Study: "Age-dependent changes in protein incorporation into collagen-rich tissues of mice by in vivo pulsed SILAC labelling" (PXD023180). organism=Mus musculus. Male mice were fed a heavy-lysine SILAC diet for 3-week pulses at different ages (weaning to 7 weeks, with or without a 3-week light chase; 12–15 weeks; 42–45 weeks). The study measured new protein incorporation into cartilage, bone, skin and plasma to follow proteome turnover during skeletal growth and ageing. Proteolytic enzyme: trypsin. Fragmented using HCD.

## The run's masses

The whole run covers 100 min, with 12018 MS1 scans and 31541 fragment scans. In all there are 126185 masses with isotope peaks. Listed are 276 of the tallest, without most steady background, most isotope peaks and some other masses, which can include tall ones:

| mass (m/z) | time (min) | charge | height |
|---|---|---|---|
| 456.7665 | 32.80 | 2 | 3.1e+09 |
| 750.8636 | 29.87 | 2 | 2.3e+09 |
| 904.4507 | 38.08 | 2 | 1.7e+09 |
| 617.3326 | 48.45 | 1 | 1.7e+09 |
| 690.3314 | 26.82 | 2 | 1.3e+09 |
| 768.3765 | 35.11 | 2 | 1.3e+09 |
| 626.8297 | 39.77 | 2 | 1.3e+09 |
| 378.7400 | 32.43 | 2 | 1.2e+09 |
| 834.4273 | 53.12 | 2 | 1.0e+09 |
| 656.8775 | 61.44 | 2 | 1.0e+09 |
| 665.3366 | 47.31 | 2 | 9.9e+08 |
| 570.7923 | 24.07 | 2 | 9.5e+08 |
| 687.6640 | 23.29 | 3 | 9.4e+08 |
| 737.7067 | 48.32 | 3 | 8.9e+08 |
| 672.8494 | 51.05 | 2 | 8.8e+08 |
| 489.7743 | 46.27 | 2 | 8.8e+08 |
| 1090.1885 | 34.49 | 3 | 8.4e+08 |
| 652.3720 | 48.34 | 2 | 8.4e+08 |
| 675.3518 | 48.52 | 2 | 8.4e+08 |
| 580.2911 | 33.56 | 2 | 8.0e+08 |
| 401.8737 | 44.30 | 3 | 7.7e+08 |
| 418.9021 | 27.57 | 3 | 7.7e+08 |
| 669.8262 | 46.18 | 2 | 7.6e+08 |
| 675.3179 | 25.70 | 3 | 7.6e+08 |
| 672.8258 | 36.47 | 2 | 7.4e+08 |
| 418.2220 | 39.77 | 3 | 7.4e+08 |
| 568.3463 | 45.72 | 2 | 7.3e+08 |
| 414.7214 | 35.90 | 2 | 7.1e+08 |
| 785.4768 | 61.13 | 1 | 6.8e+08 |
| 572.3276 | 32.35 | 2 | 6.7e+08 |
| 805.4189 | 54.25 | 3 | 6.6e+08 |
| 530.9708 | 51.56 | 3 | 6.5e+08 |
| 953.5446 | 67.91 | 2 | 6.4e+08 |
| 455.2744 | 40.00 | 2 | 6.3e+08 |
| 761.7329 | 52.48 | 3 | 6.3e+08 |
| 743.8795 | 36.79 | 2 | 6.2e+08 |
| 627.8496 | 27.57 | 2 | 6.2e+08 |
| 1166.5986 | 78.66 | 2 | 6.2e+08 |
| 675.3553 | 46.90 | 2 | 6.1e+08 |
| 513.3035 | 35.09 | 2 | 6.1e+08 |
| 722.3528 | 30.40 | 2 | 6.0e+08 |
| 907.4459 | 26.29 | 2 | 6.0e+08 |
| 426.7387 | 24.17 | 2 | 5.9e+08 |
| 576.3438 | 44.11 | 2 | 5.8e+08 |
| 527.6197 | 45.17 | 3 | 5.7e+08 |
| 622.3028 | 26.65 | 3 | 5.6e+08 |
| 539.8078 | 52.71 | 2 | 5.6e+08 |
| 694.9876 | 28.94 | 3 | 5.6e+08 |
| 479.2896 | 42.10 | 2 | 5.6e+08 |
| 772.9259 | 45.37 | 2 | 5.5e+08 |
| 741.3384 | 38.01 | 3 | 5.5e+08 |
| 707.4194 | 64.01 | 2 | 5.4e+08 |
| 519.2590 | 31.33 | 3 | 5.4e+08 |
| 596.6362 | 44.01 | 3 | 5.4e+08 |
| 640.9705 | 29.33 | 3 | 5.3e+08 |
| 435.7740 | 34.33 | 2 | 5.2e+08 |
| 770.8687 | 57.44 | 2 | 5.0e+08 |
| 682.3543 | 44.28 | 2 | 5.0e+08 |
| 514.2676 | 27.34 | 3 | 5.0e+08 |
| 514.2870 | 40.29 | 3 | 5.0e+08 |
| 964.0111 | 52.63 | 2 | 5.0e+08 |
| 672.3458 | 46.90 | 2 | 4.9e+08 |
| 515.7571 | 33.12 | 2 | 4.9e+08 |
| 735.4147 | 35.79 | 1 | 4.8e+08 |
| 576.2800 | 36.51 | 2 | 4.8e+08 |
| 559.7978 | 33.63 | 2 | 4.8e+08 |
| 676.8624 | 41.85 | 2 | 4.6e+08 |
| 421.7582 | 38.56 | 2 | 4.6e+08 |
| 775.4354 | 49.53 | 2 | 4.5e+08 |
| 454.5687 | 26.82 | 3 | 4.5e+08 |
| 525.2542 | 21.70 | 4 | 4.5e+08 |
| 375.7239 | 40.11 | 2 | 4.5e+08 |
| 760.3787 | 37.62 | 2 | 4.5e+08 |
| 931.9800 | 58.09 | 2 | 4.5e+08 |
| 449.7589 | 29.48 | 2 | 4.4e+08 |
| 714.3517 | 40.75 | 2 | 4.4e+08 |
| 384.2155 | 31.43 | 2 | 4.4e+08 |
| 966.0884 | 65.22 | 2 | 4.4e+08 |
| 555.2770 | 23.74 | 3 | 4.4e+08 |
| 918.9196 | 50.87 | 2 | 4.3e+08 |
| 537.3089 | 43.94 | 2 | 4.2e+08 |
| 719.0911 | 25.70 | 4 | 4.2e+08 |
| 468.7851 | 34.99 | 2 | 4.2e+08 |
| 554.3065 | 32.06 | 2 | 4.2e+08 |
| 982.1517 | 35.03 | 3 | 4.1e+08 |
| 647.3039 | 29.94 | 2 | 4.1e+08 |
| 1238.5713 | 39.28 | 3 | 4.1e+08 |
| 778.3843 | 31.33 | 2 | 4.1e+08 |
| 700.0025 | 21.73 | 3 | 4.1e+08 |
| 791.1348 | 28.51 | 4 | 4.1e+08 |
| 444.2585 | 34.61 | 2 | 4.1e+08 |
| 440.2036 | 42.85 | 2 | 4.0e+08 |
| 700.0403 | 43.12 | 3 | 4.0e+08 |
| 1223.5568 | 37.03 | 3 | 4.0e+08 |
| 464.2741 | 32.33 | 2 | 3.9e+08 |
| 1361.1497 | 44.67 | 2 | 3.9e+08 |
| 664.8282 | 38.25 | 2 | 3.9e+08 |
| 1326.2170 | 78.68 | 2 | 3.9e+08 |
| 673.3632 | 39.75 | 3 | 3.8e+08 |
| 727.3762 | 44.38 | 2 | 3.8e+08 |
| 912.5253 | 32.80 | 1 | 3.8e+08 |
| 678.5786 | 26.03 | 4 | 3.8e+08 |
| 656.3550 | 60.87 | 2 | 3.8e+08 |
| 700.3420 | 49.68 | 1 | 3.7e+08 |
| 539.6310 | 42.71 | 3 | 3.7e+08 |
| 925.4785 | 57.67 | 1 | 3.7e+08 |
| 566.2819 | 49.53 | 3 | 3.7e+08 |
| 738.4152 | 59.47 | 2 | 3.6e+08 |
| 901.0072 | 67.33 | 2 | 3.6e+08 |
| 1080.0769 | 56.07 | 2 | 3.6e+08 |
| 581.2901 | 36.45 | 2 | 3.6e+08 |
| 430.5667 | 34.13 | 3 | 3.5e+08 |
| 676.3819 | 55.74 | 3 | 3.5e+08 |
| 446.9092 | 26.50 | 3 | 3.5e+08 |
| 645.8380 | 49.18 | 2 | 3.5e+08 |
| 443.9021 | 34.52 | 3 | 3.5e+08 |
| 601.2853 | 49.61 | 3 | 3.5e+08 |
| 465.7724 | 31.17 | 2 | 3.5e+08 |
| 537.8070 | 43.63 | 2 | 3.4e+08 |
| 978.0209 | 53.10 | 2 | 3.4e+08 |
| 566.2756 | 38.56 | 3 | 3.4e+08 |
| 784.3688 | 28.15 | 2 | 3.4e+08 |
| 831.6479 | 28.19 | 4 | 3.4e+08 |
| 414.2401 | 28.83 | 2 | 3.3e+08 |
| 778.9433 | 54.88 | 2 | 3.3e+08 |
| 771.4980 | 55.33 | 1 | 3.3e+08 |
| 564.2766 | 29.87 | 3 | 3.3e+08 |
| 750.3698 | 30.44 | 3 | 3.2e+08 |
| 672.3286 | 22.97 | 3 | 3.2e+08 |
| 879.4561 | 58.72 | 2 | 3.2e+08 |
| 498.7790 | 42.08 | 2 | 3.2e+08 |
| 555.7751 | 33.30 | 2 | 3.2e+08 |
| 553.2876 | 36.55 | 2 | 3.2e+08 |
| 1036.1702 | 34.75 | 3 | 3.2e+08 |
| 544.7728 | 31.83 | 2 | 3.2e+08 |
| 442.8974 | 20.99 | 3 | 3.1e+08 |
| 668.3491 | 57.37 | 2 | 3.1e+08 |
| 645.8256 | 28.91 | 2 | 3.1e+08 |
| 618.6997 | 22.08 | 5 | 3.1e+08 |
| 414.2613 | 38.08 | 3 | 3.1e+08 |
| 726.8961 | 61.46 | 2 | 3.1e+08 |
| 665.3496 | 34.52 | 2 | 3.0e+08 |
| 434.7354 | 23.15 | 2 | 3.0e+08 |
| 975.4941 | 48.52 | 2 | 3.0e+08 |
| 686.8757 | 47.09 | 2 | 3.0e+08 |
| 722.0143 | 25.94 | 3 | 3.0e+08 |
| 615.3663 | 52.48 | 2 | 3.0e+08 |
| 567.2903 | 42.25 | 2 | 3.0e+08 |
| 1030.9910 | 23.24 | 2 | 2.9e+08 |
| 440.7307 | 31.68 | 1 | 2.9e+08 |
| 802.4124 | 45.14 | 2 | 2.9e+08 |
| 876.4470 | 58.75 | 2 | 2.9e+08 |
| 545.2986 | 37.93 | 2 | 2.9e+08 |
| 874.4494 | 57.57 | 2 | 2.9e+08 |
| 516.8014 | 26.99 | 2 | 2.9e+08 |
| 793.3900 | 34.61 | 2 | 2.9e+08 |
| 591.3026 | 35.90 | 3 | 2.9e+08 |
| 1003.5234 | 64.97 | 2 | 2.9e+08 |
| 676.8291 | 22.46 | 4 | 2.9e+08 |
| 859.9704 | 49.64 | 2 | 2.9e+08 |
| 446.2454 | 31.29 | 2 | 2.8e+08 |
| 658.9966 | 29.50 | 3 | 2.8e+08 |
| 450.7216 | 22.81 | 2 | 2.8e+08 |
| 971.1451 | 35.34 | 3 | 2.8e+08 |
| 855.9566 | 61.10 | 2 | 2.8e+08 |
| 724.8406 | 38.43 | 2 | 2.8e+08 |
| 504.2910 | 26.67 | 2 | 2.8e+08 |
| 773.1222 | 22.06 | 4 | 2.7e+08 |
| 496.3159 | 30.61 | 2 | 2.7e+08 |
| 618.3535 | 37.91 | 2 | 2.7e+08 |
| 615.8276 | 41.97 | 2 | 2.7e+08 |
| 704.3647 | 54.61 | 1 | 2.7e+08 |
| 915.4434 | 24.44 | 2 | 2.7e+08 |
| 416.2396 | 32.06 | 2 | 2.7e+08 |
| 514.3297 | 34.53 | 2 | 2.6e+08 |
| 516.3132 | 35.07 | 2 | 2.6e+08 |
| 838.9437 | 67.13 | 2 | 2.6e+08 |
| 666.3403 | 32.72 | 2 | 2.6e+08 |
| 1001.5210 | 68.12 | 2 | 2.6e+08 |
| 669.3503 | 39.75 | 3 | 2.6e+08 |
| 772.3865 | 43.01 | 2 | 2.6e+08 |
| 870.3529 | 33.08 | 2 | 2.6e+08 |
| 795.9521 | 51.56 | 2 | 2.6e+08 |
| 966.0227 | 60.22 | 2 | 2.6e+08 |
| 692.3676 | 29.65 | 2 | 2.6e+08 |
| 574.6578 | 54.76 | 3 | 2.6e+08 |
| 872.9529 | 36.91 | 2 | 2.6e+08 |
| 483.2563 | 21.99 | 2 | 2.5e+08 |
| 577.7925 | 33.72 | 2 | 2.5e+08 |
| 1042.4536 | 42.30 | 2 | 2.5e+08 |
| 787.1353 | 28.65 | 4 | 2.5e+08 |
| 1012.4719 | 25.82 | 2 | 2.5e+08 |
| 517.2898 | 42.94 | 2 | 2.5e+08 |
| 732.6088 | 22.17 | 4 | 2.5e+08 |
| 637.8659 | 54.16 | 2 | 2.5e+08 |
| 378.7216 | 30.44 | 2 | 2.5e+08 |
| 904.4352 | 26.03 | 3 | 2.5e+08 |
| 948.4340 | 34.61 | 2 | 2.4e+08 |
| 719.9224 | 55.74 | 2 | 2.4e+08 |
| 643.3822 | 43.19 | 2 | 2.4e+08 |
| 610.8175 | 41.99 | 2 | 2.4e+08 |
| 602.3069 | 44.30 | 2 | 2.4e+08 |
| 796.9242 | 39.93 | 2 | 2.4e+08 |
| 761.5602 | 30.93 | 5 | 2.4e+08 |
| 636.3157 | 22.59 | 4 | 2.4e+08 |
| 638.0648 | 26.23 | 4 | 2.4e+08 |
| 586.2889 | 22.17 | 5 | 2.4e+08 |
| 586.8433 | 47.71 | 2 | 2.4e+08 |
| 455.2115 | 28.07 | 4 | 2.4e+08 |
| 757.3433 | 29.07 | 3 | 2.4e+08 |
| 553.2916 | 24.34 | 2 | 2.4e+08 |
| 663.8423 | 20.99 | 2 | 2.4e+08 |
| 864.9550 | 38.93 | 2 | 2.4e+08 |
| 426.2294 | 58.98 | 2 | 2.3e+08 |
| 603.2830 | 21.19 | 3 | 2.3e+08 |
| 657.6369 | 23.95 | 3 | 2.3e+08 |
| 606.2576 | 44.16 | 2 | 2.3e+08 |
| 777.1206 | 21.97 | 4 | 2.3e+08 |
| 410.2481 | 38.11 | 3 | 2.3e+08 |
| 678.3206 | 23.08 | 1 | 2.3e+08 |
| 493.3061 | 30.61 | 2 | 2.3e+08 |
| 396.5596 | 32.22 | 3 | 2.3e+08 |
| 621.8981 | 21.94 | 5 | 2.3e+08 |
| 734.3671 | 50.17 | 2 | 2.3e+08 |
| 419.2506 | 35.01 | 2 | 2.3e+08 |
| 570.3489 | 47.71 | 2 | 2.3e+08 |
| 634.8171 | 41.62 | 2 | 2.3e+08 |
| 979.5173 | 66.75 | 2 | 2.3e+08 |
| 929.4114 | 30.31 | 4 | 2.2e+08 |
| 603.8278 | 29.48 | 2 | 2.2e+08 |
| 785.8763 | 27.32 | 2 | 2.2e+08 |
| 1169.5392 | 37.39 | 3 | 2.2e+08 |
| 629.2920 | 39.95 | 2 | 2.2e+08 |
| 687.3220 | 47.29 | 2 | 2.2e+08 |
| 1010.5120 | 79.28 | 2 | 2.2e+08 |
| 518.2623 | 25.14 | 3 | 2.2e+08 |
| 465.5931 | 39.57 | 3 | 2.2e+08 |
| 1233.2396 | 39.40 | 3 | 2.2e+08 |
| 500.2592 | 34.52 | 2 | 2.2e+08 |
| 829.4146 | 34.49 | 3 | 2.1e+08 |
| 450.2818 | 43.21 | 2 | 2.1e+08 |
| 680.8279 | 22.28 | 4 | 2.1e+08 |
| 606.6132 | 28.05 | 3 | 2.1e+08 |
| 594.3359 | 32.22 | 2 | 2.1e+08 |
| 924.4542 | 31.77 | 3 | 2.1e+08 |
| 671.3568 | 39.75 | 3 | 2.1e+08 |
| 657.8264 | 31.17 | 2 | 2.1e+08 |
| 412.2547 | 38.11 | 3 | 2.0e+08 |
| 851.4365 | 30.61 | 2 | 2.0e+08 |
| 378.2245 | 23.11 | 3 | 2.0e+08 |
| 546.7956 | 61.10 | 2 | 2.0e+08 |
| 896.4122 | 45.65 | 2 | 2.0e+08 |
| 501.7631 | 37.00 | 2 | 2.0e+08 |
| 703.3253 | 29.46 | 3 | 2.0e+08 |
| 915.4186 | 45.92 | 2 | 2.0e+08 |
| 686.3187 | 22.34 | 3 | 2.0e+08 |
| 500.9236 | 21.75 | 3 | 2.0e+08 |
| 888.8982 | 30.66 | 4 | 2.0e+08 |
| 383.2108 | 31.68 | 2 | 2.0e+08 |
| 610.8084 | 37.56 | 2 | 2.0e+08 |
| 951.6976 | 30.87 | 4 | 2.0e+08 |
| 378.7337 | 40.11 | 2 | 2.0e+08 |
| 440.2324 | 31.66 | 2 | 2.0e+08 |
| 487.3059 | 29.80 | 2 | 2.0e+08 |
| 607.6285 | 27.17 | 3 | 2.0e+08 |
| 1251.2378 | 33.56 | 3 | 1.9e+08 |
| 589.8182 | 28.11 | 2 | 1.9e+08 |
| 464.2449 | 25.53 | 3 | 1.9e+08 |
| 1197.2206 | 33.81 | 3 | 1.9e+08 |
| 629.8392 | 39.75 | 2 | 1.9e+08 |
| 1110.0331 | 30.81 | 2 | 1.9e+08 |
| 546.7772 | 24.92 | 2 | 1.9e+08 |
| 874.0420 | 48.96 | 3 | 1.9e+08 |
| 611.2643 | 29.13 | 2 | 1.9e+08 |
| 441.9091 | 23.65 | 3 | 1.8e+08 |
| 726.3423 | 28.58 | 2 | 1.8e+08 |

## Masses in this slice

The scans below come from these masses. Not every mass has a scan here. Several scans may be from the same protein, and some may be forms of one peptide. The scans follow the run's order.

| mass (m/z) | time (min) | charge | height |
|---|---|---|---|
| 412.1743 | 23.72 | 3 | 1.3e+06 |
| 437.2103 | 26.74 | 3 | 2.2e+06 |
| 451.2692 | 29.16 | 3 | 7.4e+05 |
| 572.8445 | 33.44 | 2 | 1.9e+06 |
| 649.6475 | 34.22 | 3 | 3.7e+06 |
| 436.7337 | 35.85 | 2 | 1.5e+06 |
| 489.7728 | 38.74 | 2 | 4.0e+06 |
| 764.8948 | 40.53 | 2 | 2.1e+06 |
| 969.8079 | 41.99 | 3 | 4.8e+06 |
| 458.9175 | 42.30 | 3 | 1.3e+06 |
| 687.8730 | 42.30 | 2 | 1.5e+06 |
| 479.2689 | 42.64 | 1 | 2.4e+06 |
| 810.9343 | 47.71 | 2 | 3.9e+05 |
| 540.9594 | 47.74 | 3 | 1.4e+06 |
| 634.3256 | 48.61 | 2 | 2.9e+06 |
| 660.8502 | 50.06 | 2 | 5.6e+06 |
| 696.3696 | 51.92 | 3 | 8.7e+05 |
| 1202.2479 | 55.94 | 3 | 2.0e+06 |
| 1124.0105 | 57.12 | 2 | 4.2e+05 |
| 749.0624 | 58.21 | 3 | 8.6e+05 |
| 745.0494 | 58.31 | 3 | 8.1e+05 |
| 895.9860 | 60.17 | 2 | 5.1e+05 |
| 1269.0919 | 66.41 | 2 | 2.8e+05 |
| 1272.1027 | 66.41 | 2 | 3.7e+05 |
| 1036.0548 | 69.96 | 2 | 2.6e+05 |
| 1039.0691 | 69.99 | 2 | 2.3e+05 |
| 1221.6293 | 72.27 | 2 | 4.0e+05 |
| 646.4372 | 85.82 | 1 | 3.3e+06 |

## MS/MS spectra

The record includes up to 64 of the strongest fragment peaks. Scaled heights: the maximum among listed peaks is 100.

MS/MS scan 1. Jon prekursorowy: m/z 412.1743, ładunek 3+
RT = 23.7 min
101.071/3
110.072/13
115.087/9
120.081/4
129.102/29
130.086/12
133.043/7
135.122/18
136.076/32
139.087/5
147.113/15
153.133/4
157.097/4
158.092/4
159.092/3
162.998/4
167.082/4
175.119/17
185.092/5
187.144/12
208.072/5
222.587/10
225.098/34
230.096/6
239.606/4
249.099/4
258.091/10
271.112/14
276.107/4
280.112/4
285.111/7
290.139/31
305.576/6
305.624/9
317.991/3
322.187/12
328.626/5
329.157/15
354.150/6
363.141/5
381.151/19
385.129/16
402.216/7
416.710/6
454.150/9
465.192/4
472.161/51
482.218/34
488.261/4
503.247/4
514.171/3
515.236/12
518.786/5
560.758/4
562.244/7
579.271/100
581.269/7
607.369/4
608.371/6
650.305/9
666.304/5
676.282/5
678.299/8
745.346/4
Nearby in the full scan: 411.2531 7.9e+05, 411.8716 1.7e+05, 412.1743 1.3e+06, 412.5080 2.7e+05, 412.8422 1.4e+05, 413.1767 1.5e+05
Fragment matches:
imm. H	110.07
imm. F	120.08
imm. C(cam)	133.04
internal SP-CO	157.10
y1-NH3	158.09
internal SP-H2O	167.08
y1	175.12
internal SP	185.09
b2	225.10
internal PC(+57.02)-CO	230.10
internal PC(+57.02)	258.09
b5-H2O++	276.11
b5++	285.11
y4++	290.14
y2	322.19
b6++	328.63
b3	385.13
b4-H2O	454.15
y3-NH3	465.19
b4	472.16
y3	482.22
y4-NH3	562.24
y4	579.27
y5	666.30
y6-H2O	745.35
What it could be:
  SHC(+57.02)SPSPC(+57.02)FR	99%

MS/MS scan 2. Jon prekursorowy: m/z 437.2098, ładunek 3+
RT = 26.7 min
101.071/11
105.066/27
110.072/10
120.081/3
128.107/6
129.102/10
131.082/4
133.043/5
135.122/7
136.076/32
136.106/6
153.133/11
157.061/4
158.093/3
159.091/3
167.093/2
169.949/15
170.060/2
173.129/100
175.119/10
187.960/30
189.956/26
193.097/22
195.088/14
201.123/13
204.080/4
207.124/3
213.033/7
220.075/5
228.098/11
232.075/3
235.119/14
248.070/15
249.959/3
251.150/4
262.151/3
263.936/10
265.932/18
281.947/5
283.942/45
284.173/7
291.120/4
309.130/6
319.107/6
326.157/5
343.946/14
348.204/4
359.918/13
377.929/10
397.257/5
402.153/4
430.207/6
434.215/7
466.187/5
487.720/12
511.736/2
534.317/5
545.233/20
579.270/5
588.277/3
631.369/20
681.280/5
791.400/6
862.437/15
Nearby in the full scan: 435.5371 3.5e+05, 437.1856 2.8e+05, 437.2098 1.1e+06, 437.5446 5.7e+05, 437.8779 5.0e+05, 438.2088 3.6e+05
Fragment matches:
imm. H	110.07
imm. C(cam)	133.04
y1-H2O	135.12
y1-NH3	136.11
y1	153.13
a2	173.13
b2	201.12
y2	284.17
internal SC(+57.02)A	319.11
internal PHL	348.20
y3	397.26
internal AC(+57.02)PH	466.19
y8++	511.74
y4	534.32
y5	631.37
y6	791.40
y7	862.44
What it could be:
  TVSC(+57.02)AC(+57.02)PHLMK(+6.02)	99%

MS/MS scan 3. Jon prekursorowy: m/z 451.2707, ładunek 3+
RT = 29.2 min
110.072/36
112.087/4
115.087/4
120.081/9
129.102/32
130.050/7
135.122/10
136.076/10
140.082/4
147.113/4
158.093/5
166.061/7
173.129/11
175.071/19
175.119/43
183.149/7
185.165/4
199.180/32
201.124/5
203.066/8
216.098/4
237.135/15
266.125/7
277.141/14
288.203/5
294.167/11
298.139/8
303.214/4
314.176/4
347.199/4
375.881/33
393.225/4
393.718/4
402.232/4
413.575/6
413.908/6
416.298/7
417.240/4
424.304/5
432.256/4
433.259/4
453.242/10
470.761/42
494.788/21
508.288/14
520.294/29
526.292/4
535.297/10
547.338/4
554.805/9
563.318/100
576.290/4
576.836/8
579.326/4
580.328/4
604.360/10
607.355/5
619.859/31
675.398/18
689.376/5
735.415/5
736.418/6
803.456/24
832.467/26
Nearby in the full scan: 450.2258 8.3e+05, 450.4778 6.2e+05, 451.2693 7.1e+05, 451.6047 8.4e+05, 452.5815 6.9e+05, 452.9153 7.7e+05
Fragment matches:
imm. H	110.07
imm. R-NH3	112.09
imm. Y	136.08
y1-NH3	158.09
y1	175.12
a2	199.18
y2	288.20
internal HR	294.17
y9+++	375.88
y10+++	413.58
y10+++ isotope	413.91
y3-H2O	433.26
y8++	494.79
y4	508.29
y9-NH3++	554.81
y9++	563.32
y5	607.36
y10++	619.86
y6	735.42
y7	832.47
What it could be:
  LLHRPQVGYIR	99%

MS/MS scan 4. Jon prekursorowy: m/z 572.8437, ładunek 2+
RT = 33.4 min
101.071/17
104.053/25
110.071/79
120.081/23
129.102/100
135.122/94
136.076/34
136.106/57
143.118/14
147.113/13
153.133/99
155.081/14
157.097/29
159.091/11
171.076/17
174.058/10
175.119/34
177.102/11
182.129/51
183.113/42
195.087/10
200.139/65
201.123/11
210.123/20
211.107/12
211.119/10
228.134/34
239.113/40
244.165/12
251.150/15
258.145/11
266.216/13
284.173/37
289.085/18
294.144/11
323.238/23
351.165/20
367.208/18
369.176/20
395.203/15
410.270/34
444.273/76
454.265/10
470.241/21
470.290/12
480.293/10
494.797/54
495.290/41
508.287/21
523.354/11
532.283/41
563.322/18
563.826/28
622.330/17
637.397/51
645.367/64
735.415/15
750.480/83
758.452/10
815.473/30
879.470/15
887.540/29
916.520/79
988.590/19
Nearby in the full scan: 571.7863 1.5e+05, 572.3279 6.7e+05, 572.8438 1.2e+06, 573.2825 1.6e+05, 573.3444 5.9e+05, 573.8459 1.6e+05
Fragment matches:
imm. H	110.07
a2	129.10
y1-H2O	135.12
y1-NH3	136.11
y1	153.13
b2	157.10
internal VT-H2O	183.11
internal LN-CO	200.14
internal VT	201.12
internal TH-CO	211.12
internal LN	228.13
internal TH	239.11
internal HL	251.15
b3	258.15
y2	266.22
y3	323.24
a4	367.21
b4	395.20
y4	410.27
y8++	444.27
a5	480.29
y9++	494.80
y9++ isotope	495.29
b5	508.29
y5	523.35
b6	622.33
y6	637.40
b7	735.42
y7	750.48
b9	879.47
y8	887.54
y9	988.59
What it could be:
  GVTHLNISGLK(+6.02)	99%

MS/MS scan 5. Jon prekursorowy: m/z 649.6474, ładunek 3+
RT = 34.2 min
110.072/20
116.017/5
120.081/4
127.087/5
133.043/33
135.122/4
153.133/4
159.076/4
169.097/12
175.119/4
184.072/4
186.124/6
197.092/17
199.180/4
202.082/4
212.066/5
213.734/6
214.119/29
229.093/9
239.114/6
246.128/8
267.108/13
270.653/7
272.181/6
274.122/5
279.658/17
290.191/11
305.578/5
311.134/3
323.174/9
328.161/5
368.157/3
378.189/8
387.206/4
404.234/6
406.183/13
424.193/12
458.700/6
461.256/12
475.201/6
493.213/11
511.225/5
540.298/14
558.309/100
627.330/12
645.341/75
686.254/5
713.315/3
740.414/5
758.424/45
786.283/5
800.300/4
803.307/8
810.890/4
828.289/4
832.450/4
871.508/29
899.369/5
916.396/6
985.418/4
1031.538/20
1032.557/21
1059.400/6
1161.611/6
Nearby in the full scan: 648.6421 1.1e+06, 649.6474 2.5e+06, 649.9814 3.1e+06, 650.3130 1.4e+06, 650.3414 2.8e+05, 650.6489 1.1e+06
Fragment matches:
imm. H	110.07
imm. C(cam)	133.04
y1-H2O	135.12
y1	153.13
internal SN-H2O	184.07
a2	186.12
b2-NH3	197.09
internal SN	202.08
b2	214.12
internal NN	229.09
internal LC(+57.02)-CO	246.13
y2-H2O	272.18
internal LC(+57.02)	274.12
y6++	279.66
y2	290.19
b3-NH3	311.13
y7++	323.17
b3	328.16
b4-NH3	368.16
y4-NH3	387.21
y4	404.23
internal PGGGH	406.18
b5-H2O	424.19
y5	461.26
internal C(+57.02)SNL	475.20
y6	558.31
y7-H2O	627.33
y7	645.34
y8-H2O	740.41
y8	758.42
b8-NH3	786.28
b8	803.31
y9	871.51
b9-NH3	899.37
b9	916.40
y10	1031.54
y10 isotope	1032.56
b10-NH3	1059.40
What it could be:
  VNNGGC(+57.02)SNLC(+57.02)LLSPGGGHK(+6.02)	99%

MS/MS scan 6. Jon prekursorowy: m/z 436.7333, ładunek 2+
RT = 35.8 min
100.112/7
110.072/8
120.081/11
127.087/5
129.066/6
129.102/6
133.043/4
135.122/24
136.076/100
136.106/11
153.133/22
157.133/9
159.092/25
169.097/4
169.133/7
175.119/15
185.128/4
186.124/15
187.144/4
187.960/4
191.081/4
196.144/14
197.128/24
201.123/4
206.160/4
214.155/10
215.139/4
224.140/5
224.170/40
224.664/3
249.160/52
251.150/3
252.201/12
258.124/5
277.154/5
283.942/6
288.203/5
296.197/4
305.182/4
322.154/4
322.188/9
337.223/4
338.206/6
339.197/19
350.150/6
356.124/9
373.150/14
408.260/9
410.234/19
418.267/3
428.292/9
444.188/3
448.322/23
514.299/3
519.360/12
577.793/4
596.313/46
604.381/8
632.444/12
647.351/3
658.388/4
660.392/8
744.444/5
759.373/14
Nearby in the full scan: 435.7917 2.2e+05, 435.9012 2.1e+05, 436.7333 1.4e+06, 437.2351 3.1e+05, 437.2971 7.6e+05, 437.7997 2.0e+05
Fragment matches:
y1-H2O	135.12
imm. Y	136.08
y1-NH3	136.11
y1	153.13
imm. W	159.09
y2-H2O	206.16
y2	224.17
a2	249.16
internal WA	258.12
b2	277.15
internal YW-CO	322.15
y3	339.20
internal YW	350.15
internal WAD	373.15
y4	410.23
internal WADA	444.19
y5	596.31
y6	759.37
What it could be:
  LYWADAK(+6.02)	99%

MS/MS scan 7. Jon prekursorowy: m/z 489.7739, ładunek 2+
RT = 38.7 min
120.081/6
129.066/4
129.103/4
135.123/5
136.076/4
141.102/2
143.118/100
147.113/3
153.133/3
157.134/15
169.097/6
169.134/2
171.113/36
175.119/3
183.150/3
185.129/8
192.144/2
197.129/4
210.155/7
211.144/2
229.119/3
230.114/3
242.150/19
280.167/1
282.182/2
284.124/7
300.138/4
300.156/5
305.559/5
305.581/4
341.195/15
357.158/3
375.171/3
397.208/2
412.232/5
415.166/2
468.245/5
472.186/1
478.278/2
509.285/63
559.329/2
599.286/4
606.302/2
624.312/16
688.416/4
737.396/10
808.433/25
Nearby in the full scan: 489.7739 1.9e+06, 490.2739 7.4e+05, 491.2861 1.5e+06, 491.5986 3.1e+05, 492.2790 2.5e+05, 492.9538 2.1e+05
Fragment matches:
y1-H2O	135.12
internal PA-CO	141.10
a2	143.12
y1	153.13
internal IA-CO	157.13
internal PA	169.10
b2	171.11
internal IA	185.13
y2-H2O	192.14
y2	210.16
internal LD	229.12
b3	242.15
internal DPA	284.12
internal PAM	300.14
internal ALD	300.16
y3	341.20
internal PAMG	357.16
internal ALDP	397.21
y4	412.23
internal DPAM	415.17
y5	509.29
y6-H2O	606.30
y6	624.31
y7	737.40
y8	808.43
What it could be:
  GIALDPAMGK(+6.02)	99%

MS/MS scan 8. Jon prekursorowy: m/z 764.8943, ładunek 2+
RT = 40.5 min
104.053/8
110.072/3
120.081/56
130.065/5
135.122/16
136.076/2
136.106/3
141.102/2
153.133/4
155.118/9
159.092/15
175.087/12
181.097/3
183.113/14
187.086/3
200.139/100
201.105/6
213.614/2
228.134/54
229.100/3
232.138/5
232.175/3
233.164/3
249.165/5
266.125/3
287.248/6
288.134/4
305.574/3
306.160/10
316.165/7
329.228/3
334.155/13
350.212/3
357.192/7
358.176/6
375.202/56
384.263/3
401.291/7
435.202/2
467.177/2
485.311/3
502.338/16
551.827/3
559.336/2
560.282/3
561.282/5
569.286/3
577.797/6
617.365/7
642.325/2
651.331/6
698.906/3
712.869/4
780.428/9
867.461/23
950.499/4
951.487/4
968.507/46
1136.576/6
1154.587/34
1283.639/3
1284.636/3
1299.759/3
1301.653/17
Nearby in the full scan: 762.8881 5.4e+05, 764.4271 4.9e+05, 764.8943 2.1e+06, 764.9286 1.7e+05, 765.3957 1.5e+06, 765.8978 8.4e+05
Fragment matches:
imm. F	120.08
y1-H2O	135.12
imm. Y	136.08
y1-NH3	136.11
y1	153.13
imm. W	159.09
a2	200.14
b2	228.13
internal NK(+6.02)	249.17
y2	287.25
internal WT	288.13
internal FW-CO	306.16
internal FW	334.16
internal TNK(+6.02)	350.21
b3-H2O	357.19
b3-NH3	358.18
b3	375.20
y3-NH3	384.26
y3	401.29
internal FWT	435.20
internal TSYD	467.18
y4-NH3	485.31
y4	502.34
b4	561.28
y9-NH3++	569.29
y9++	577.80
y5	617.37
y10-H2O++	642.33
y10++	651.33
y6	780.43
y7	867.46
y8-H2O	950.50
y8-NH3	951.49
y8	968.51
y9-H2O	1136.58
y9	1154.59
y10-H2O	1283.64
y10-NH3	1284.64
y10	1301.65
What it could be:
  NLFWTSYDTNK(+6.02)K(+6.02)	99%

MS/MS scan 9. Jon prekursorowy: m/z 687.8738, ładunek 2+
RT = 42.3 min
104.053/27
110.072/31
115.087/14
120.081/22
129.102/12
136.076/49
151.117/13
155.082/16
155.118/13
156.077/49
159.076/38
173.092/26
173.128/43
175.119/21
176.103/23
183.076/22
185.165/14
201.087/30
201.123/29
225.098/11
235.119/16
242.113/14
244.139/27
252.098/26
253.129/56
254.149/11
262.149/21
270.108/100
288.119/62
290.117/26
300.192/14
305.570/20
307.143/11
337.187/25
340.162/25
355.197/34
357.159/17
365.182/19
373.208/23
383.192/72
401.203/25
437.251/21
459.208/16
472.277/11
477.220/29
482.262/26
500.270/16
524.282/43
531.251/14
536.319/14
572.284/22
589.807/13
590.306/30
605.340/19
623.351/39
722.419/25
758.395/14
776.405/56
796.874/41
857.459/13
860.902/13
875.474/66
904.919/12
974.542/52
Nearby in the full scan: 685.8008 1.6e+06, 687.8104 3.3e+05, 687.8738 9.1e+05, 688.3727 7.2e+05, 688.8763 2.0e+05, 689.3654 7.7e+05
Fragment matches:
imm. H	110.07
y1	156.08
internal AS	159.08
a2	173.09
internal SI-CO	173.13
b2-H2O	183.08
b2	201.09
internal SI	201.12
internal HS	225.10
y2-H2O	235.12
y2	253.13
b3-H2O	270.11
b3	288.12
internal SIV	300.19
y3	340.16
a4	373.21
b4-H2O	383.19
b4	401.20
internal SVLH	437.25
y4-H2O	459.21
a5	472.28
y4	477.22
b5-H2O	482.26
b5	500.27
y5	590.31
y12++	623.35
y7-H2O	758.40
y7	776.41
y8-H2O	857.46
y8	875.47
y9	974.54
What it could be:
  EASIVVSVLHSPH	99%

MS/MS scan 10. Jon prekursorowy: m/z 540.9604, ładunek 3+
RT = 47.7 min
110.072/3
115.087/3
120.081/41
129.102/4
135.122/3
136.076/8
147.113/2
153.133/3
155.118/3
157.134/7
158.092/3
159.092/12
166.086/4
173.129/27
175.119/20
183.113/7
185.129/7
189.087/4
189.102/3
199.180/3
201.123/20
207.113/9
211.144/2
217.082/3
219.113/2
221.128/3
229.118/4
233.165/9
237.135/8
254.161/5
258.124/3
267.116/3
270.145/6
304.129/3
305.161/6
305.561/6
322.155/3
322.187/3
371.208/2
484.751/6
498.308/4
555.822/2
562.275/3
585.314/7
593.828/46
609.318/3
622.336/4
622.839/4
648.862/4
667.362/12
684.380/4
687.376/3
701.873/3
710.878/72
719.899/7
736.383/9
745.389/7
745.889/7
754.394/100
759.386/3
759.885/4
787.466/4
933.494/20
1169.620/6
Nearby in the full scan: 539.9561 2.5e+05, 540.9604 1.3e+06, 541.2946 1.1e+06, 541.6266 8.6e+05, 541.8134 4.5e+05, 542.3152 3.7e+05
Fragment matches:
imm. F	120.08
y1-NH3	158.09
imm. W	159.09
a2	173.13
y1	175.12
b2-H2O	183.11
b2	201.12
internal PR	254.16
b3-H2O	270.15
y4++	305.16
y2	322.19
y9-NH3++	585.31
y9++	593.83
y4	609.32
y10++	667.36
y11-H2O++	701.87
y11++	710.88
y12-H2O++	745.39
y12-H2O++ isotope	745.89
y12++	754.39
internal PQVTWF	759.39
y7	933.49
y9-NH3	1169.62
What it could be:
  ISSFPRPQVTWFR	99%

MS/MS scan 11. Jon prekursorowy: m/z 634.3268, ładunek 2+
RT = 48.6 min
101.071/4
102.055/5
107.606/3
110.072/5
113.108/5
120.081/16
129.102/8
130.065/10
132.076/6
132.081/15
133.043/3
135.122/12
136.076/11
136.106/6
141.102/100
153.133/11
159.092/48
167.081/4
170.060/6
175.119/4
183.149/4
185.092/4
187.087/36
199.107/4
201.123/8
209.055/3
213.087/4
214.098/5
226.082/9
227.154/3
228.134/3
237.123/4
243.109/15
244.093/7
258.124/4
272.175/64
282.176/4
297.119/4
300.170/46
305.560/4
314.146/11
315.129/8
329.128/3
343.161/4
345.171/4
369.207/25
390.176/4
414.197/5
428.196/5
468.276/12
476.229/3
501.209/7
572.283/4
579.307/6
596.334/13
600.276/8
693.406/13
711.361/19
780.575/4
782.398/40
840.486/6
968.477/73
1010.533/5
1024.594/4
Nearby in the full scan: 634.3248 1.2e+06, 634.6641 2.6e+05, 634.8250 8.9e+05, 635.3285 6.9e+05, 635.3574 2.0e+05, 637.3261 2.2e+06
Fragment matches:
imm. Q	101.07
imm. E	102.06
y1-H2O	135.12
y1-NH3	136.11
y1	153.13
imm. W	159.09
internal QV	228.13
internal DQ	244.09
internal WA	258.12
a2	272.18
y2	282.18
b2	300.17
internal ADQ	315.13
internal DQV	343.16
y3	369.21
internal ADQV	414.20
y4	468.28
y8-NH3++	476.23
internal WADQ	501.21
y5-NH3	579.31
y5	596.33
y6	711.36
y7	782.40
y8	968.48
What it could be:
  LWWADQVSEK(+6.02)	99%

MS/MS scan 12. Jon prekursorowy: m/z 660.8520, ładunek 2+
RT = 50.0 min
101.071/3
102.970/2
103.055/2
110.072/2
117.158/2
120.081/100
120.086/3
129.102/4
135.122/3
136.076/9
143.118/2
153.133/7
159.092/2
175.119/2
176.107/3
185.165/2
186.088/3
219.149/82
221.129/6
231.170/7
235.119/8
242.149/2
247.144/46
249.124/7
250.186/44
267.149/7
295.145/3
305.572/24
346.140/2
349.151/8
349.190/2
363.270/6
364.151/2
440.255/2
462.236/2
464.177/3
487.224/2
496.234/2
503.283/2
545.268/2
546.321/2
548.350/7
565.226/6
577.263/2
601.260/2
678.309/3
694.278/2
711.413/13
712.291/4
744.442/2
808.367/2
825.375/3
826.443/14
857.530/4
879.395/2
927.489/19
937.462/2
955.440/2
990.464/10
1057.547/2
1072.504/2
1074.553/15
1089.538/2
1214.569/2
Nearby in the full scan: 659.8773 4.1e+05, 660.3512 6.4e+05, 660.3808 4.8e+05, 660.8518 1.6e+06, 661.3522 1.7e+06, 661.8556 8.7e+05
Fragment matches:
imm. Q	101.07
imm. F	120.08
y1-H2O	135.12
imm. Y	136.08
y1	153.13
internal GQ	186.09
a2	219.15
internal FT-CO	221.13
internal QI	242.15
b2	247.14
internal FT	249.12
y2	250.19
internal FF-CO	267.15
internal FF	295.15
internal FTD-H2O	346.14
internal YGQ	349.15
y3	363.27
internal FTD	364.15
internal YGQI	462.24
internal DYGQ	464.18
y5	548.35
y6	711.41
y7	826.44
y8	927.49
y9	1074.55
What it could be:
  VFFTDYGQIPK(+6.02)	99%

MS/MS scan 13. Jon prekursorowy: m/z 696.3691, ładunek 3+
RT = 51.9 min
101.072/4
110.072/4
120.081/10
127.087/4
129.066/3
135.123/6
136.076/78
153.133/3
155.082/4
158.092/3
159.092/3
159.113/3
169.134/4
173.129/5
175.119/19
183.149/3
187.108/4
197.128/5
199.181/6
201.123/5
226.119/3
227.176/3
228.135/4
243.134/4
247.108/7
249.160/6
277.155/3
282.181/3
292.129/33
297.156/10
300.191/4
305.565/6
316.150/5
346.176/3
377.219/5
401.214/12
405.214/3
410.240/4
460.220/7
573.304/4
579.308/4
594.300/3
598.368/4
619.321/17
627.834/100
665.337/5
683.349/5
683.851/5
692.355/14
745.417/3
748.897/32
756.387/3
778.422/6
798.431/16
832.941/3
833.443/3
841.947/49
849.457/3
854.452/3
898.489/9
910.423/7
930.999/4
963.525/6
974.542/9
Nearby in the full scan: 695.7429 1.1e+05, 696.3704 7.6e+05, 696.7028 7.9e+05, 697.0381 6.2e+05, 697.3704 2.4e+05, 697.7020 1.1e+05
Fragment matches:
a2	101.07
imm. F	120.08
b2	129.07
imm. Y	136.08
y1-NH3	158.09
internal SV-CO	159.11
internal LS-CO	173.13
y1	175.12
internal SV	187.11
internal LS	201.12
internal PQ	226.12
internal LE	243.13
internal YL-CO	249.16
internal YL	277.16
internal LSV-H2O	282.18
b3	292.13
internal LSV	300.19
a4	377.22
y3	401.21
b4	405.21
b6-H2O	573.30
y9++	579.31
y10-NH3++	619.32
y10++	627.83
y11-H2O++	683.35
y11-H2O++ isotope	683.85
y11++	692.36
y12++	748.90
y13++	798.43
y14-H2O++	832.94
b8	833.44
y14++	841.95
y15++	898.49
What it could be:
  GAYLSVLEPPQFVREPER	99%

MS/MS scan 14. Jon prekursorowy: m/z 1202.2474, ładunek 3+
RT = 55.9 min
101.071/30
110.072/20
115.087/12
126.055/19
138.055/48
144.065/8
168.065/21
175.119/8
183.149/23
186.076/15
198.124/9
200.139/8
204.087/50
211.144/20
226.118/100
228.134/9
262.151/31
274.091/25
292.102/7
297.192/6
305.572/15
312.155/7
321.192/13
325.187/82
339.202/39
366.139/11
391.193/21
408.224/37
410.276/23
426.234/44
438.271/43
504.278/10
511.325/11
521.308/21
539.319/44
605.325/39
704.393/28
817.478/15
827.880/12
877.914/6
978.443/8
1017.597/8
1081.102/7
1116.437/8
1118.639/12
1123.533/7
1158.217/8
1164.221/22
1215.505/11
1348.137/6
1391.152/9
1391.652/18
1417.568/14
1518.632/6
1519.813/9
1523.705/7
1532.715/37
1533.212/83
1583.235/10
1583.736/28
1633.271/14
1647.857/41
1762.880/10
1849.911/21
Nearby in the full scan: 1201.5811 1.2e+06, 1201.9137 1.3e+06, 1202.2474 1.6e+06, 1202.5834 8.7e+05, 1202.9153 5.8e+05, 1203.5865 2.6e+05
Fragment matches:
imm. Q	101.07
imm. H	110.07
y1	175.12
a2	183.15
internal PQ-CO	198.12
internal QV-CO	200.14
b2	211.14
internal PQ	226.12
internal QV	228.13
y2	262.15
b3-H2O	321.19
internal PQV	325.19
b3	339.20
y3	391.19
a4	410.28
internal PQVT	426.23
b4	438.27
y4	504.28
a5	511.33
b5-H2O	521.31
b5	539.32
y5	605.33
y6	704.39
y7	817.48
b15++	827.88
b18++	978.44
y9	1017.60
y10	1118.64
y21++	1123.53
y26++	1391.15
y26++ isotope	1391.65
y29-H2O++	1523.71
y29++	1532.72
y29++ isotope	1533.21
y30++	1583.24
y30++ isotope	1583.74
y16	1647.86
y17	1762.88
y18	1849.91
What it could be:
  IPQVTPADSGEYVC(+57.02)HVSN(+0.98)GAGSQETSLIVTIESR picked at isotope +2	90%

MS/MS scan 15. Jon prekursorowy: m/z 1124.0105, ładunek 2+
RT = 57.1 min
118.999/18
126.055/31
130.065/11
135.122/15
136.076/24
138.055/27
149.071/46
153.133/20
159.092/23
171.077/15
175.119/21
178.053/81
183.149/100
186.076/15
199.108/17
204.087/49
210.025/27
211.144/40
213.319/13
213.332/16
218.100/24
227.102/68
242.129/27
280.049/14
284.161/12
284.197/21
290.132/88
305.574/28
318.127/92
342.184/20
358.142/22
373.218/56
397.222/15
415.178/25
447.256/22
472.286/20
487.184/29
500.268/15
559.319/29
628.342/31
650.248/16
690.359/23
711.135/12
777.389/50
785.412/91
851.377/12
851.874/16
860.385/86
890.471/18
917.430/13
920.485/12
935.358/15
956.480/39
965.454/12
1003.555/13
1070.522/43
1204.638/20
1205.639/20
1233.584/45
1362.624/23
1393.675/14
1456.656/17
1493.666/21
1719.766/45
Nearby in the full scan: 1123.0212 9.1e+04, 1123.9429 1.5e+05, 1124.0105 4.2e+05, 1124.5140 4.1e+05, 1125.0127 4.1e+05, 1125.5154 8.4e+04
Fragment matches:
y1-H2O	135.12
imm. Y	136.08
y1	153.13
imm. W	159.09
internal PL-CO	183.15
internal PE-CO	199.11
internal PL	211.14
internal PE	227.10
a2	290.13
b2	318.13
internal MPL	342.18
internal PEM	358.14
y3	373.22
b3	415.18
y4	472.29
internal PEME	487.18
y5	559.32
internal PEMEY	650.25
y7	785.41
y15-H2O++	851.38
y15-NH3++	851.87
y15++	860.39
y9	956.48
y17++	965.45
y10	1070.52
y11	1233.58
y12	1362.62
y13	1493.67
y15	1719.77
What it could be:
  WMPLPEMEYNGNPESVGYK(+6.02)	99%

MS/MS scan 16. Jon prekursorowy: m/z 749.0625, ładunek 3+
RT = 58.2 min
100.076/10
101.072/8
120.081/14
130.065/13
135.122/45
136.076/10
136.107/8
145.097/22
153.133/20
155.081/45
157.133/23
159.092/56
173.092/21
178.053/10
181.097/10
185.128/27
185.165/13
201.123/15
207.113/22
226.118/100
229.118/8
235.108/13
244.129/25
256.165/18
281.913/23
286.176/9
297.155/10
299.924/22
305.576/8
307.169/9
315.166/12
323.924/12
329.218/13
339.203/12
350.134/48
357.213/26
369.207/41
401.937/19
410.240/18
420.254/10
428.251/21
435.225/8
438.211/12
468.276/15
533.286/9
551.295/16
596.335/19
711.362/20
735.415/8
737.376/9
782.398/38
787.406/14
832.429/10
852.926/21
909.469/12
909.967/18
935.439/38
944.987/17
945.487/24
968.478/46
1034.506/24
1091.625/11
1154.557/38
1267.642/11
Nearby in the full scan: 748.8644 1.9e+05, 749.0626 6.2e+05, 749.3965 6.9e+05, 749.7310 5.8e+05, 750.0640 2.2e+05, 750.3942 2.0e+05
Against scan 11, the neutral mass is about 977.53 Da heavier. Shared peaks include scan 11's y1, y3, y4, y5, y6, y7 and y8.
Fragment matches:
imm. Q	101.07
y1-H2O	135.12
y1-NH3	136.11
a2	145.10
y1	153.13
b2-H2O	155.08
internal AL-CO	157.13
imm. W	159.09
b2	173.09
internal AL	185.13
b3-H2O	226.12
b3	244.13
internal ALA	256.17
internal TAL	286.18
internal QVS-H2O	297.16
internal GDK(+6.02)	307.17
internal QVS	315.17
a4	329.22
b4-H2O	339.20
b4	357.21
y3	369.21
b5-H2O	410.24
internal GDK(+6.02)L	420.25
b5	428.25
internal MGDK(+6.02)	438.21
y4	468.28
y5	596.34
y6	711.36
y7	782.40
y13++	787.41
y14++	852.93
y15++	909.47
y15++ isotope	909.97
y16++	944.99
y16++ isotope	945.49
y8	968.48
b11	1091.63
y9	1154.56
y10	1267.64
What it could be:
  ATALAIMGDK(+6.02)LWWADQVSEK(+6.02)	99%

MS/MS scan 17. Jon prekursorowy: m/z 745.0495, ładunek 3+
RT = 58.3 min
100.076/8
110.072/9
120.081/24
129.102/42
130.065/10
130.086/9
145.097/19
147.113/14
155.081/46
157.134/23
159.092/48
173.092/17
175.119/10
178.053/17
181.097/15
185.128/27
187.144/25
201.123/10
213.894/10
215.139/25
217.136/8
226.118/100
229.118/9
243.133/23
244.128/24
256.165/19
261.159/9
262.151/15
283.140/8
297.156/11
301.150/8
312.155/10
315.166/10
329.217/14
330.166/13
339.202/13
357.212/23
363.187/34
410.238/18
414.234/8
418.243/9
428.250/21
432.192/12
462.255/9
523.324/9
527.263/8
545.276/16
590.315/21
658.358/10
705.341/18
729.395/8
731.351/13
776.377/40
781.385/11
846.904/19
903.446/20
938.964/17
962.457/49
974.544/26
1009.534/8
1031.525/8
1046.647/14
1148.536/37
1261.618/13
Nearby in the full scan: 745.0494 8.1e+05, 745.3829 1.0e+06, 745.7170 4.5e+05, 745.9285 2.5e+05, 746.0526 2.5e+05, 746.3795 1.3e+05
Relative to scan 16, the neutral mass is about 12.04 Da lighter. Shared peaks include scan 16's b2, b3, b4 and b5. Moved by the same mass, divided by the ion's charge: that scan's y13++ to 781.39, y14++ to 846.90, y15++ to 903.45, y16++ to 938.96.
Fragment matches:
y1-H2O	129.10
y1-NH3	130.09
a2	145.10
y1	147.11
b2-H2O	155.08
internal AL-CO	157.13
imm. W	159.09
b2	173.09
internal AL	185.13
b3-H2O	226.12
b3	244.13
internal ALA	256.17
internal QVS-H2O	297.16
internal GDK	301.15
internal QVS	315.17
a4	329.22
b4-H2O	339.20
b4	357.21
y3	363.19
b5-H2O	410.24
internal GDKL	414.23
b5	428.25
internal MGDK	432.19
y4	462.26
b6-H2O	523.32
y5	590.32
y6	705.34
b8	729.40
y7	776.38
y13++	781.39
y14++	846.90
y15++	903.45
y16++	938.96
y8	962.46
y9	1148.54
y10	1261.62
What it could be:
  ATALAIMGDKLWWADQVSEK	99%

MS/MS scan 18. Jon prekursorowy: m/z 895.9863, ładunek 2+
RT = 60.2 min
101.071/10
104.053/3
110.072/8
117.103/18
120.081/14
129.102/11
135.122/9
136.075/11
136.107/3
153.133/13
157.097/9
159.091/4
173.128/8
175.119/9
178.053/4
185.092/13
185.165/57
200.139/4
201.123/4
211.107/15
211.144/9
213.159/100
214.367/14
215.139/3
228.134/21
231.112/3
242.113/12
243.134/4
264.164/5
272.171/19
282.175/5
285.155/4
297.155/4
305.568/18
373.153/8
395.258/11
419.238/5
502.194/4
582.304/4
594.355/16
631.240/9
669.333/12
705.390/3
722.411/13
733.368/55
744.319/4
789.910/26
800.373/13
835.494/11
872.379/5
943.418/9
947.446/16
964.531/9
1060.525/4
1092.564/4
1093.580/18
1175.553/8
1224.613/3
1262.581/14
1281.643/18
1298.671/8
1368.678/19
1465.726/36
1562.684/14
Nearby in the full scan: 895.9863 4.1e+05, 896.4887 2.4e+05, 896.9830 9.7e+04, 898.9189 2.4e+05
Fragment matches:
imm. Q	101.07
imm. M	104.05
y1-H2O	135.12
y1-NH3	136.11
y1	153.13
internal PS-CO	157.10
internal PS	185.09
a2	185.17
internal LP	211.14
b2	213.16
internal EL-CO	215.14
internal PSG	242.11
internal EL	243.13
y2-H2O	264.16
y2	282.18
internal PSGM	373.15
y3	395.26
internal PSGME	502.19
y5	594.36
internal PSGMEE	631.24
y6-NH3	705.39
y6	722.41
y13++	733.37
y14++	789.91
y7	835.49
y8	964.53
y9	1093.58
y10	1224.61
y11	1281.64
y12	1368.68
y13	1465.73
What it could be:
  LVLPSGMEELQAQLEK(+6.02)	99%

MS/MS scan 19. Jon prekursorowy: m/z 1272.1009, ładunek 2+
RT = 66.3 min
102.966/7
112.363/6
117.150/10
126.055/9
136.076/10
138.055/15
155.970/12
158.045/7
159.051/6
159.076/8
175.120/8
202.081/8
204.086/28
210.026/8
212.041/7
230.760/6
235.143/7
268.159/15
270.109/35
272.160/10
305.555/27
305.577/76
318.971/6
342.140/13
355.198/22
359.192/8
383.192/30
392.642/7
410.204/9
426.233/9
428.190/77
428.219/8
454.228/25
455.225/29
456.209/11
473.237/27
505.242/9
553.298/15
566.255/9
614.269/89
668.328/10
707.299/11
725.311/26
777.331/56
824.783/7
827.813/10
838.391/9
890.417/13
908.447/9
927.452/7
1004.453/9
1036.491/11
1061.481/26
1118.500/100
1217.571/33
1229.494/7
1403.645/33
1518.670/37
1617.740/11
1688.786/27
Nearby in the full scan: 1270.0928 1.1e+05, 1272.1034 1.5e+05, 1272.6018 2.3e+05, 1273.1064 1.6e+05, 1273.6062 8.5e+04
Fragment matches:
imm. Y	136.08
b2	159.08
internal SN	202.08
y2	268.16
internal PDG	270.11
b3	272.16
b4	359.19
internal PDGL	383.19
y3	428.19
internal PDGLA	454.23
b5-H2O	455.23
b5-NH3	456.21
b5	473.24
internal PDGLAV	553.30
y4	614.27
b8-NH3	725.31
y5	777.33
b9-NH3	838.39
y6	890.42
b10-H2O	908.45
y7	1004.45
y8	1061.48
y9	1118.50
y10	1217.57
y11	1403.65
y12	1518.67
y13	1617.74
y14	1688.79
What it could be:
  TGLSNPDGLAVDWVGGNLYWC(+57.02)DK(+6.02)	99%

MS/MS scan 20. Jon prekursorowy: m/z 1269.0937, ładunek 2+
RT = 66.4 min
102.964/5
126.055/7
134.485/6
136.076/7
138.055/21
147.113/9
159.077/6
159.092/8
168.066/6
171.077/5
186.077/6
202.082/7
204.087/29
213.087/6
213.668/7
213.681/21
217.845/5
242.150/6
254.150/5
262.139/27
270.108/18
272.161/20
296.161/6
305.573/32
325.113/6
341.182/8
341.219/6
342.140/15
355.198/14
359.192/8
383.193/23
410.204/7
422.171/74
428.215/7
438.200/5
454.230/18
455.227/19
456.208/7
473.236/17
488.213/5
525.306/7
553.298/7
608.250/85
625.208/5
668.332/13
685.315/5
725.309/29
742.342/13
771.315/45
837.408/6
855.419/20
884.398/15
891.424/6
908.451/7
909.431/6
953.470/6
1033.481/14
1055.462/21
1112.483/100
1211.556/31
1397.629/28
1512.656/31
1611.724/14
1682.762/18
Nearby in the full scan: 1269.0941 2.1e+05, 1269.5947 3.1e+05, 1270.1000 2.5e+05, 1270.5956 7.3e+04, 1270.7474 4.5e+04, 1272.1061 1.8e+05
Against scan 19, this peptide measures about 6.01 Da lighter. Recurring here: that scan's b2, b3, b4 and b5. Shifted by that mass: that scan's y2 to 262.14, y3 to 422.17, y4 to 608.25, y5 to 771.32, y6 to 884.40.
Fragment matches:
imm. Y	136.08
y1	147.11
b2	159.08
imm. W	159.09
internal SN	202.08
internal PD	213.09
internal GLA	242.15
b3-H2O	254.15
y2	262.14
internal PDG	270.11
b3	272.16
b4-H2O	341.18
internal GLAV	341.22
b4	359.19
internal PDGL	383.19
y3	422.17
internal PDGLA	454.23
b5-H2O	455.23
b5-NH3	456.21
b5	473.24
internal PDGLAV	553.30
y4	608.25
internal YWC(+57.02)D	625.21
b7	685.32
b8-NH3	725.31
b8	742.34
y5	771.32
b9-H2O	837.41
b9	855.42
y6	884.40
b10-H2O	908.45
b10-NH3	909.43
y8	1055.46
y9	1112.48
y10	1211.56
y11	1397.63
y12	1512.66
y13	1611.72
y14	1682.76
What it could be:
  TGLSNPDGLAVDWVGGNLYWC(+57.02)DK	99%

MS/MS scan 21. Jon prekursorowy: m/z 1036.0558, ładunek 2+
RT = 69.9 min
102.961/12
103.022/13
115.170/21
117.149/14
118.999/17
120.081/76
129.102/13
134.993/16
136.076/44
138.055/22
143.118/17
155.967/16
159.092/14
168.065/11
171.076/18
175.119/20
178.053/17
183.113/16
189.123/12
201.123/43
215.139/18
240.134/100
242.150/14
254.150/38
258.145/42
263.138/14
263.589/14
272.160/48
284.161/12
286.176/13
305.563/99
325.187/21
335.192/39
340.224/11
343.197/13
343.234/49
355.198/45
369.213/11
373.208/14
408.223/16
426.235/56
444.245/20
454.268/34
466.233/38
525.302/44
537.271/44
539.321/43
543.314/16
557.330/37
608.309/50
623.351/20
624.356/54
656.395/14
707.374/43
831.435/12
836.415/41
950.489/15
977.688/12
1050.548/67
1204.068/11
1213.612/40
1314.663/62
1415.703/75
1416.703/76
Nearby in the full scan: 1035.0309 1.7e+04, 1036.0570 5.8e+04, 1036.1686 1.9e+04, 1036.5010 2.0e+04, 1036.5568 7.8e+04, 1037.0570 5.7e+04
Fragment matches:
y1-H2O	129.10
imm. Y	136.08
b2-H2O	183.11
b2	201.12
internal LT	215.14
b3-H2O	240.13
internal VAA	242.15
internal TGL-H2O	254.15
b3	258.15
internal TGL	272.16
internal LTA	286.18
y3	335.19
internal GLTA	343.20
internal TGLT	373.21
b5-H2O	454.27
y4	466.23
b6-H2O	525.30
y5	537.27
b6	543.31
y6	608.31
b7	656.40
y7	707.37
y8	836.42
y10	1050.55
y11	1213.61
y12	1314.66
y13	1415.70
y13 isotope	1416.70
What it could be:
  VTGLTALTTYTIEVAAMTSK	99%

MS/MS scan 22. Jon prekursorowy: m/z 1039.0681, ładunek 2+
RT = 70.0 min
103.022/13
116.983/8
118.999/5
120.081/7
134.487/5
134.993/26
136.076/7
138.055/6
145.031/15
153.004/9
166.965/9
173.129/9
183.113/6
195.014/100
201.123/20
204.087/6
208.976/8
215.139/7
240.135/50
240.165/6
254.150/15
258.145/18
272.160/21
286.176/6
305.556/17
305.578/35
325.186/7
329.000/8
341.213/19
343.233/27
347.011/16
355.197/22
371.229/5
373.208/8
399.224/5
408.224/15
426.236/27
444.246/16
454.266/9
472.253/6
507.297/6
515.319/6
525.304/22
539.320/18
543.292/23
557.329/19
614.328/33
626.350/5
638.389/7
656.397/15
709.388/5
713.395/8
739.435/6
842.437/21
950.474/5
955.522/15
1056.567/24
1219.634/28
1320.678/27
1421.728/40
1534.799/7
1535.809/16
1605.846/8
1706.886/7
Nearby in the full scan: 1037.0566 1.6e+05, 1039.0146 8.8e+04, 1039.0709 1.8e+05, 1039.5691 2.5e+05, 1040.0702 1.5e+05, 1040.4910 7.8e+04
Against scan 21, this peptide measures about 6.02 Da heavier. Shared peaks include scan 21's b2, b3 and b7. Shifted by that mass: that scan's y3 to 341.21, y4 to 472.25, y6 to 614.33, y7 to 713.40, y8 to 842.44.
Fragment matches:
imm. Y	136.08
a2	173.13
b2-H2O	183.11
b2	201.12
internal LT	215.14
b3-H2O	240.14
y2	240.17
internal TGL-H2O	254.15
b3	258.15
internal TGL	272.16
internal LTA	286.18
y3	341.21
a4	343.23
b4	371.23
internal TGLT	373.21
b5-H2O	454.27
y4	472.25
b6-H2O	525.30
y6	614.33
b7-H2O	638.39
b7	656.40
y7	713.40
b8-H2O	739.44
y8	842.44
y9	955.52
y10	1056.57
y11	1219.63
y12	1320.68
y13	1421.73
y16	1706.89
What it could be:
  VTGLTALTTYTIEVAAMTSK(+6.02)	99%

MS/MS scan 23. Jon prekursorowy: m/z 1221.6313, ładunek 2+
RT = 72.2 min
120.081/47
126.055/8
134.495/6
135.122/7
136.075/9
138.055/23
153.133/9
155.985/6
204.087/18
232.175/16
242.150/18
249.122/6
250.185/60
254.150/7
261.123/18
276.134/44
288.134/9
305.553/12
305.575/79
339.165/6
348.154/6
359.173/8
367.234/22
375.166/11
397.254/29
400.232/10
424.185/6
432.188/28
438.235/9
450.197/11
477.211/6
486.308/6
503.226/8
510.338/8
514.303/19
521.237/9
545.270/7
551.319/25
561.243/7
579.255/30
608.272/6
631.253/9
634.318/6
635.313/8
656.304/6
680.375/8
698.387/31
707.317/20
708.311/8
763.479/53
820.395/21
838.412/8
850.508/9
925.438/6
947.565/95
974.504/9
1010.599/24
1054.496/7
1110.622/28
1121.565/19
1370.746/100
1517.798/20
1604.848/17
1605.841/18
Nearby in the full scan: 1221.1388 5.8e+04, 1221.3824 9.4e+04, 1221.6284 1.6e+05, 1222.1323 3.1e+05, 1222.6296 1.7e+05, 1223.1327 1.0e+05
Fragment matches:
imm. F	120.08
y1-H2O	135.12
imm. Y	136.08
y1	153.13
y2-H2O	232.18
internal QL	242.15
internal TF	249.12
y2	250.19
internal PGV	254.15
internal PY	261.12
internal FQ	276.13
internal PSPG	339.17
internal YPS	348.15
internal PGVL	367.23
y3	397.25
internal PYY	424.19
b5-H2O	432.19
internal PSPGV	438.24
b5	450.20
y4	510.34
internal PGVLF	514.30
internal PYYP	521.24
internal PSPGVL	551.32
b6-H2O	579.26
internal PYYPS	608.27
b7-H2O	707.32
b7-H2O isotope	708.31
y7	763.48
b8-H2O	820.40
b8	838.41
y8	850.51
b9	925.44
y9	947.57
b10-H2O	1054.50
y10	1110.62
y12	1370.75
y13	1517.80
y14	1604.85
y14 isotope	1605.84
What it could be:
  GFSGTFQLSFPYYPSPGVLFPK(+6.02)	99%

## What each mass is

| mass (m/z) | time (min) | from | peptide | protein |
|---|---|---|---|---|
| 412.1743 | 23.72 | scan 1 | SHC(+57.02)SPSPC(+57.02)FR | Thbs3 |
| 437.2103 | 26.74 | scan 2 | TVSC(+57.02)AC(+57.02)PHLMK(+6.02) | Lrp1 |
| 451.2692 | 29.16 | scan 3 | LLHRPQVGYIR | Thbs3 |
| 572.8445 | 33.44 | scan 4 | GVTHLNISGLK(+6.02) | Lrp1 |
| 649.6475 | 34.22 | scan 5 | VNNGGC(+57.02)SNLC(+57.02)LLSPGGGHK(+6.02) | Lrp1 |
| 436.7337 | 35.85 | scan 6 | LYWADAK(+6.02) | Lrp1 (or a close relative) |
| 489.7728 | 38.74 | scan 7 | GIALDPAMGK(+6.02) | Lrp1 |
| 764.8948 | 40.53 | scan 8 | NLFWTSYDTNK(+6.02)K(+6.02) | Lrp1 |
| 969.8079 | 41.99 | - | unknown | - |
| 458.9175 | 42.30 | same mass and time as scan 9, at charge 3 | EASIVVSVLHSPH | Hspg2 |
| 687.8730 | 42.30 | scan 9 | EASIVVSVLHSPH | Hspg2 |
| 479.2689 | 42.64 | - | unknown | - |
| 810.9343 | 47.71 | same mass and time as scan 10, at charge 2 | ISSFPRPQVTWFR | Sdk2 |
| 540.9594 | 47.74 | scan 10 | ISSFPRPQVTWFR | Sdk2 |
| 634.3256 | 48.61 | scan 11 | LWWADQVSEK(+6.02) | Lrp1 |
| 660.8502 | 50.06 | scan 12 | VFFTDYGQIPK(+6.02) | Lrp1 |
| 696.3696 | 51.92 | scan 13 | GAYLSVLEPPQFVREPER | Sdk2 |
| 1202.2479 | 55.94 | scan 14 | IPQVTPADSGEYVC(+57.02)HVSN(+0.98)GAGSQETSLIVTIESR picked at isotope +2 | Hspg2 |
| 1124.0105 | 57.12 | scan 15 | WMPLPEMEYNGNPESVGYK(+6.02) | Sdk2 |
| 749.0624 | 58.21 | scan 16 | ATALAIMGDK(+6.02)LWWADQVSEK(+6.02) | Lrp1 |
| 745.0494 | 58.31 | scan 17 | ATALAIMGDKLWWADQVSEK | Lrp1 |
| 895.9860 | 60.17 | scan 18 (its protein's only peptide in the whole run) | LVLPSGMEELQAQLEK(+6.02) | Alox12 (rests on one peptide) |
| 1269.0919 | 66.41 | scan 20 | TGLSNPDGLAVDWVGGNLYWC(+57.02)DK | Lrp1 |
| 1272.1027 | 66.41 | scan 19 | TGLSNPDGLAVDWVGGNLYWC(+57.02)DK(+6.02) | Lrp1 |
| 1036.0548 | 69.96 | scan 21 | VTGLTALTTYTIEVAAMTSK | Sdk2 |
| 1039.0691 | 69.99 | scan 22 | VTGLTALTTYTIEVAAMTSK(+6.02) | Sdk2 |
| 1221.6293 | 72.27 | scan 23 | GFSGTFQLSFPYYPSPGVLFPK(+6.02) | Hp1bp3 |
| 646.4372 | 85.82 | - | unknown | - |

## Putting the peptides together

- Scans 1 and 3: 2 peptides of Thrombospondin-3 (Thbs3, Q05895). These scans cover residues 276-285 and 881-891 of its 956 residues.
- Scans 2, 4, 5, 6, 7, 8, 11, 12, 16, 17, 19 and 20: 10 peptides of Prolow-density lipoprotein receptor-related protein 1 (Lrp1, Q91ZX7). These scans cover residues 328-348, 1561-1571, 1672-1683, 1790-1809, 3100-3122, 3297-3315, 3949-3959 and 4060-4066 of its 4545 residues. 1 of the peptides could also come from a close relative.
- Scans 9 and 14: 2 peptides of Basement membrane-specific heparan sulfate proteoglycan core protein (Hspg2, E9PZ16). These scans cover residues 2126-2138 and 2585-2618 of its 4383 residues.
- Scans 10, 13, 15, 21 and 22: 4 peptides of Protein sidekick-2 (Sdk2, Q6V4S5). These scans cover residues 141-153, 303-320, 959-978 and 1121-1139 of its 2176 residues.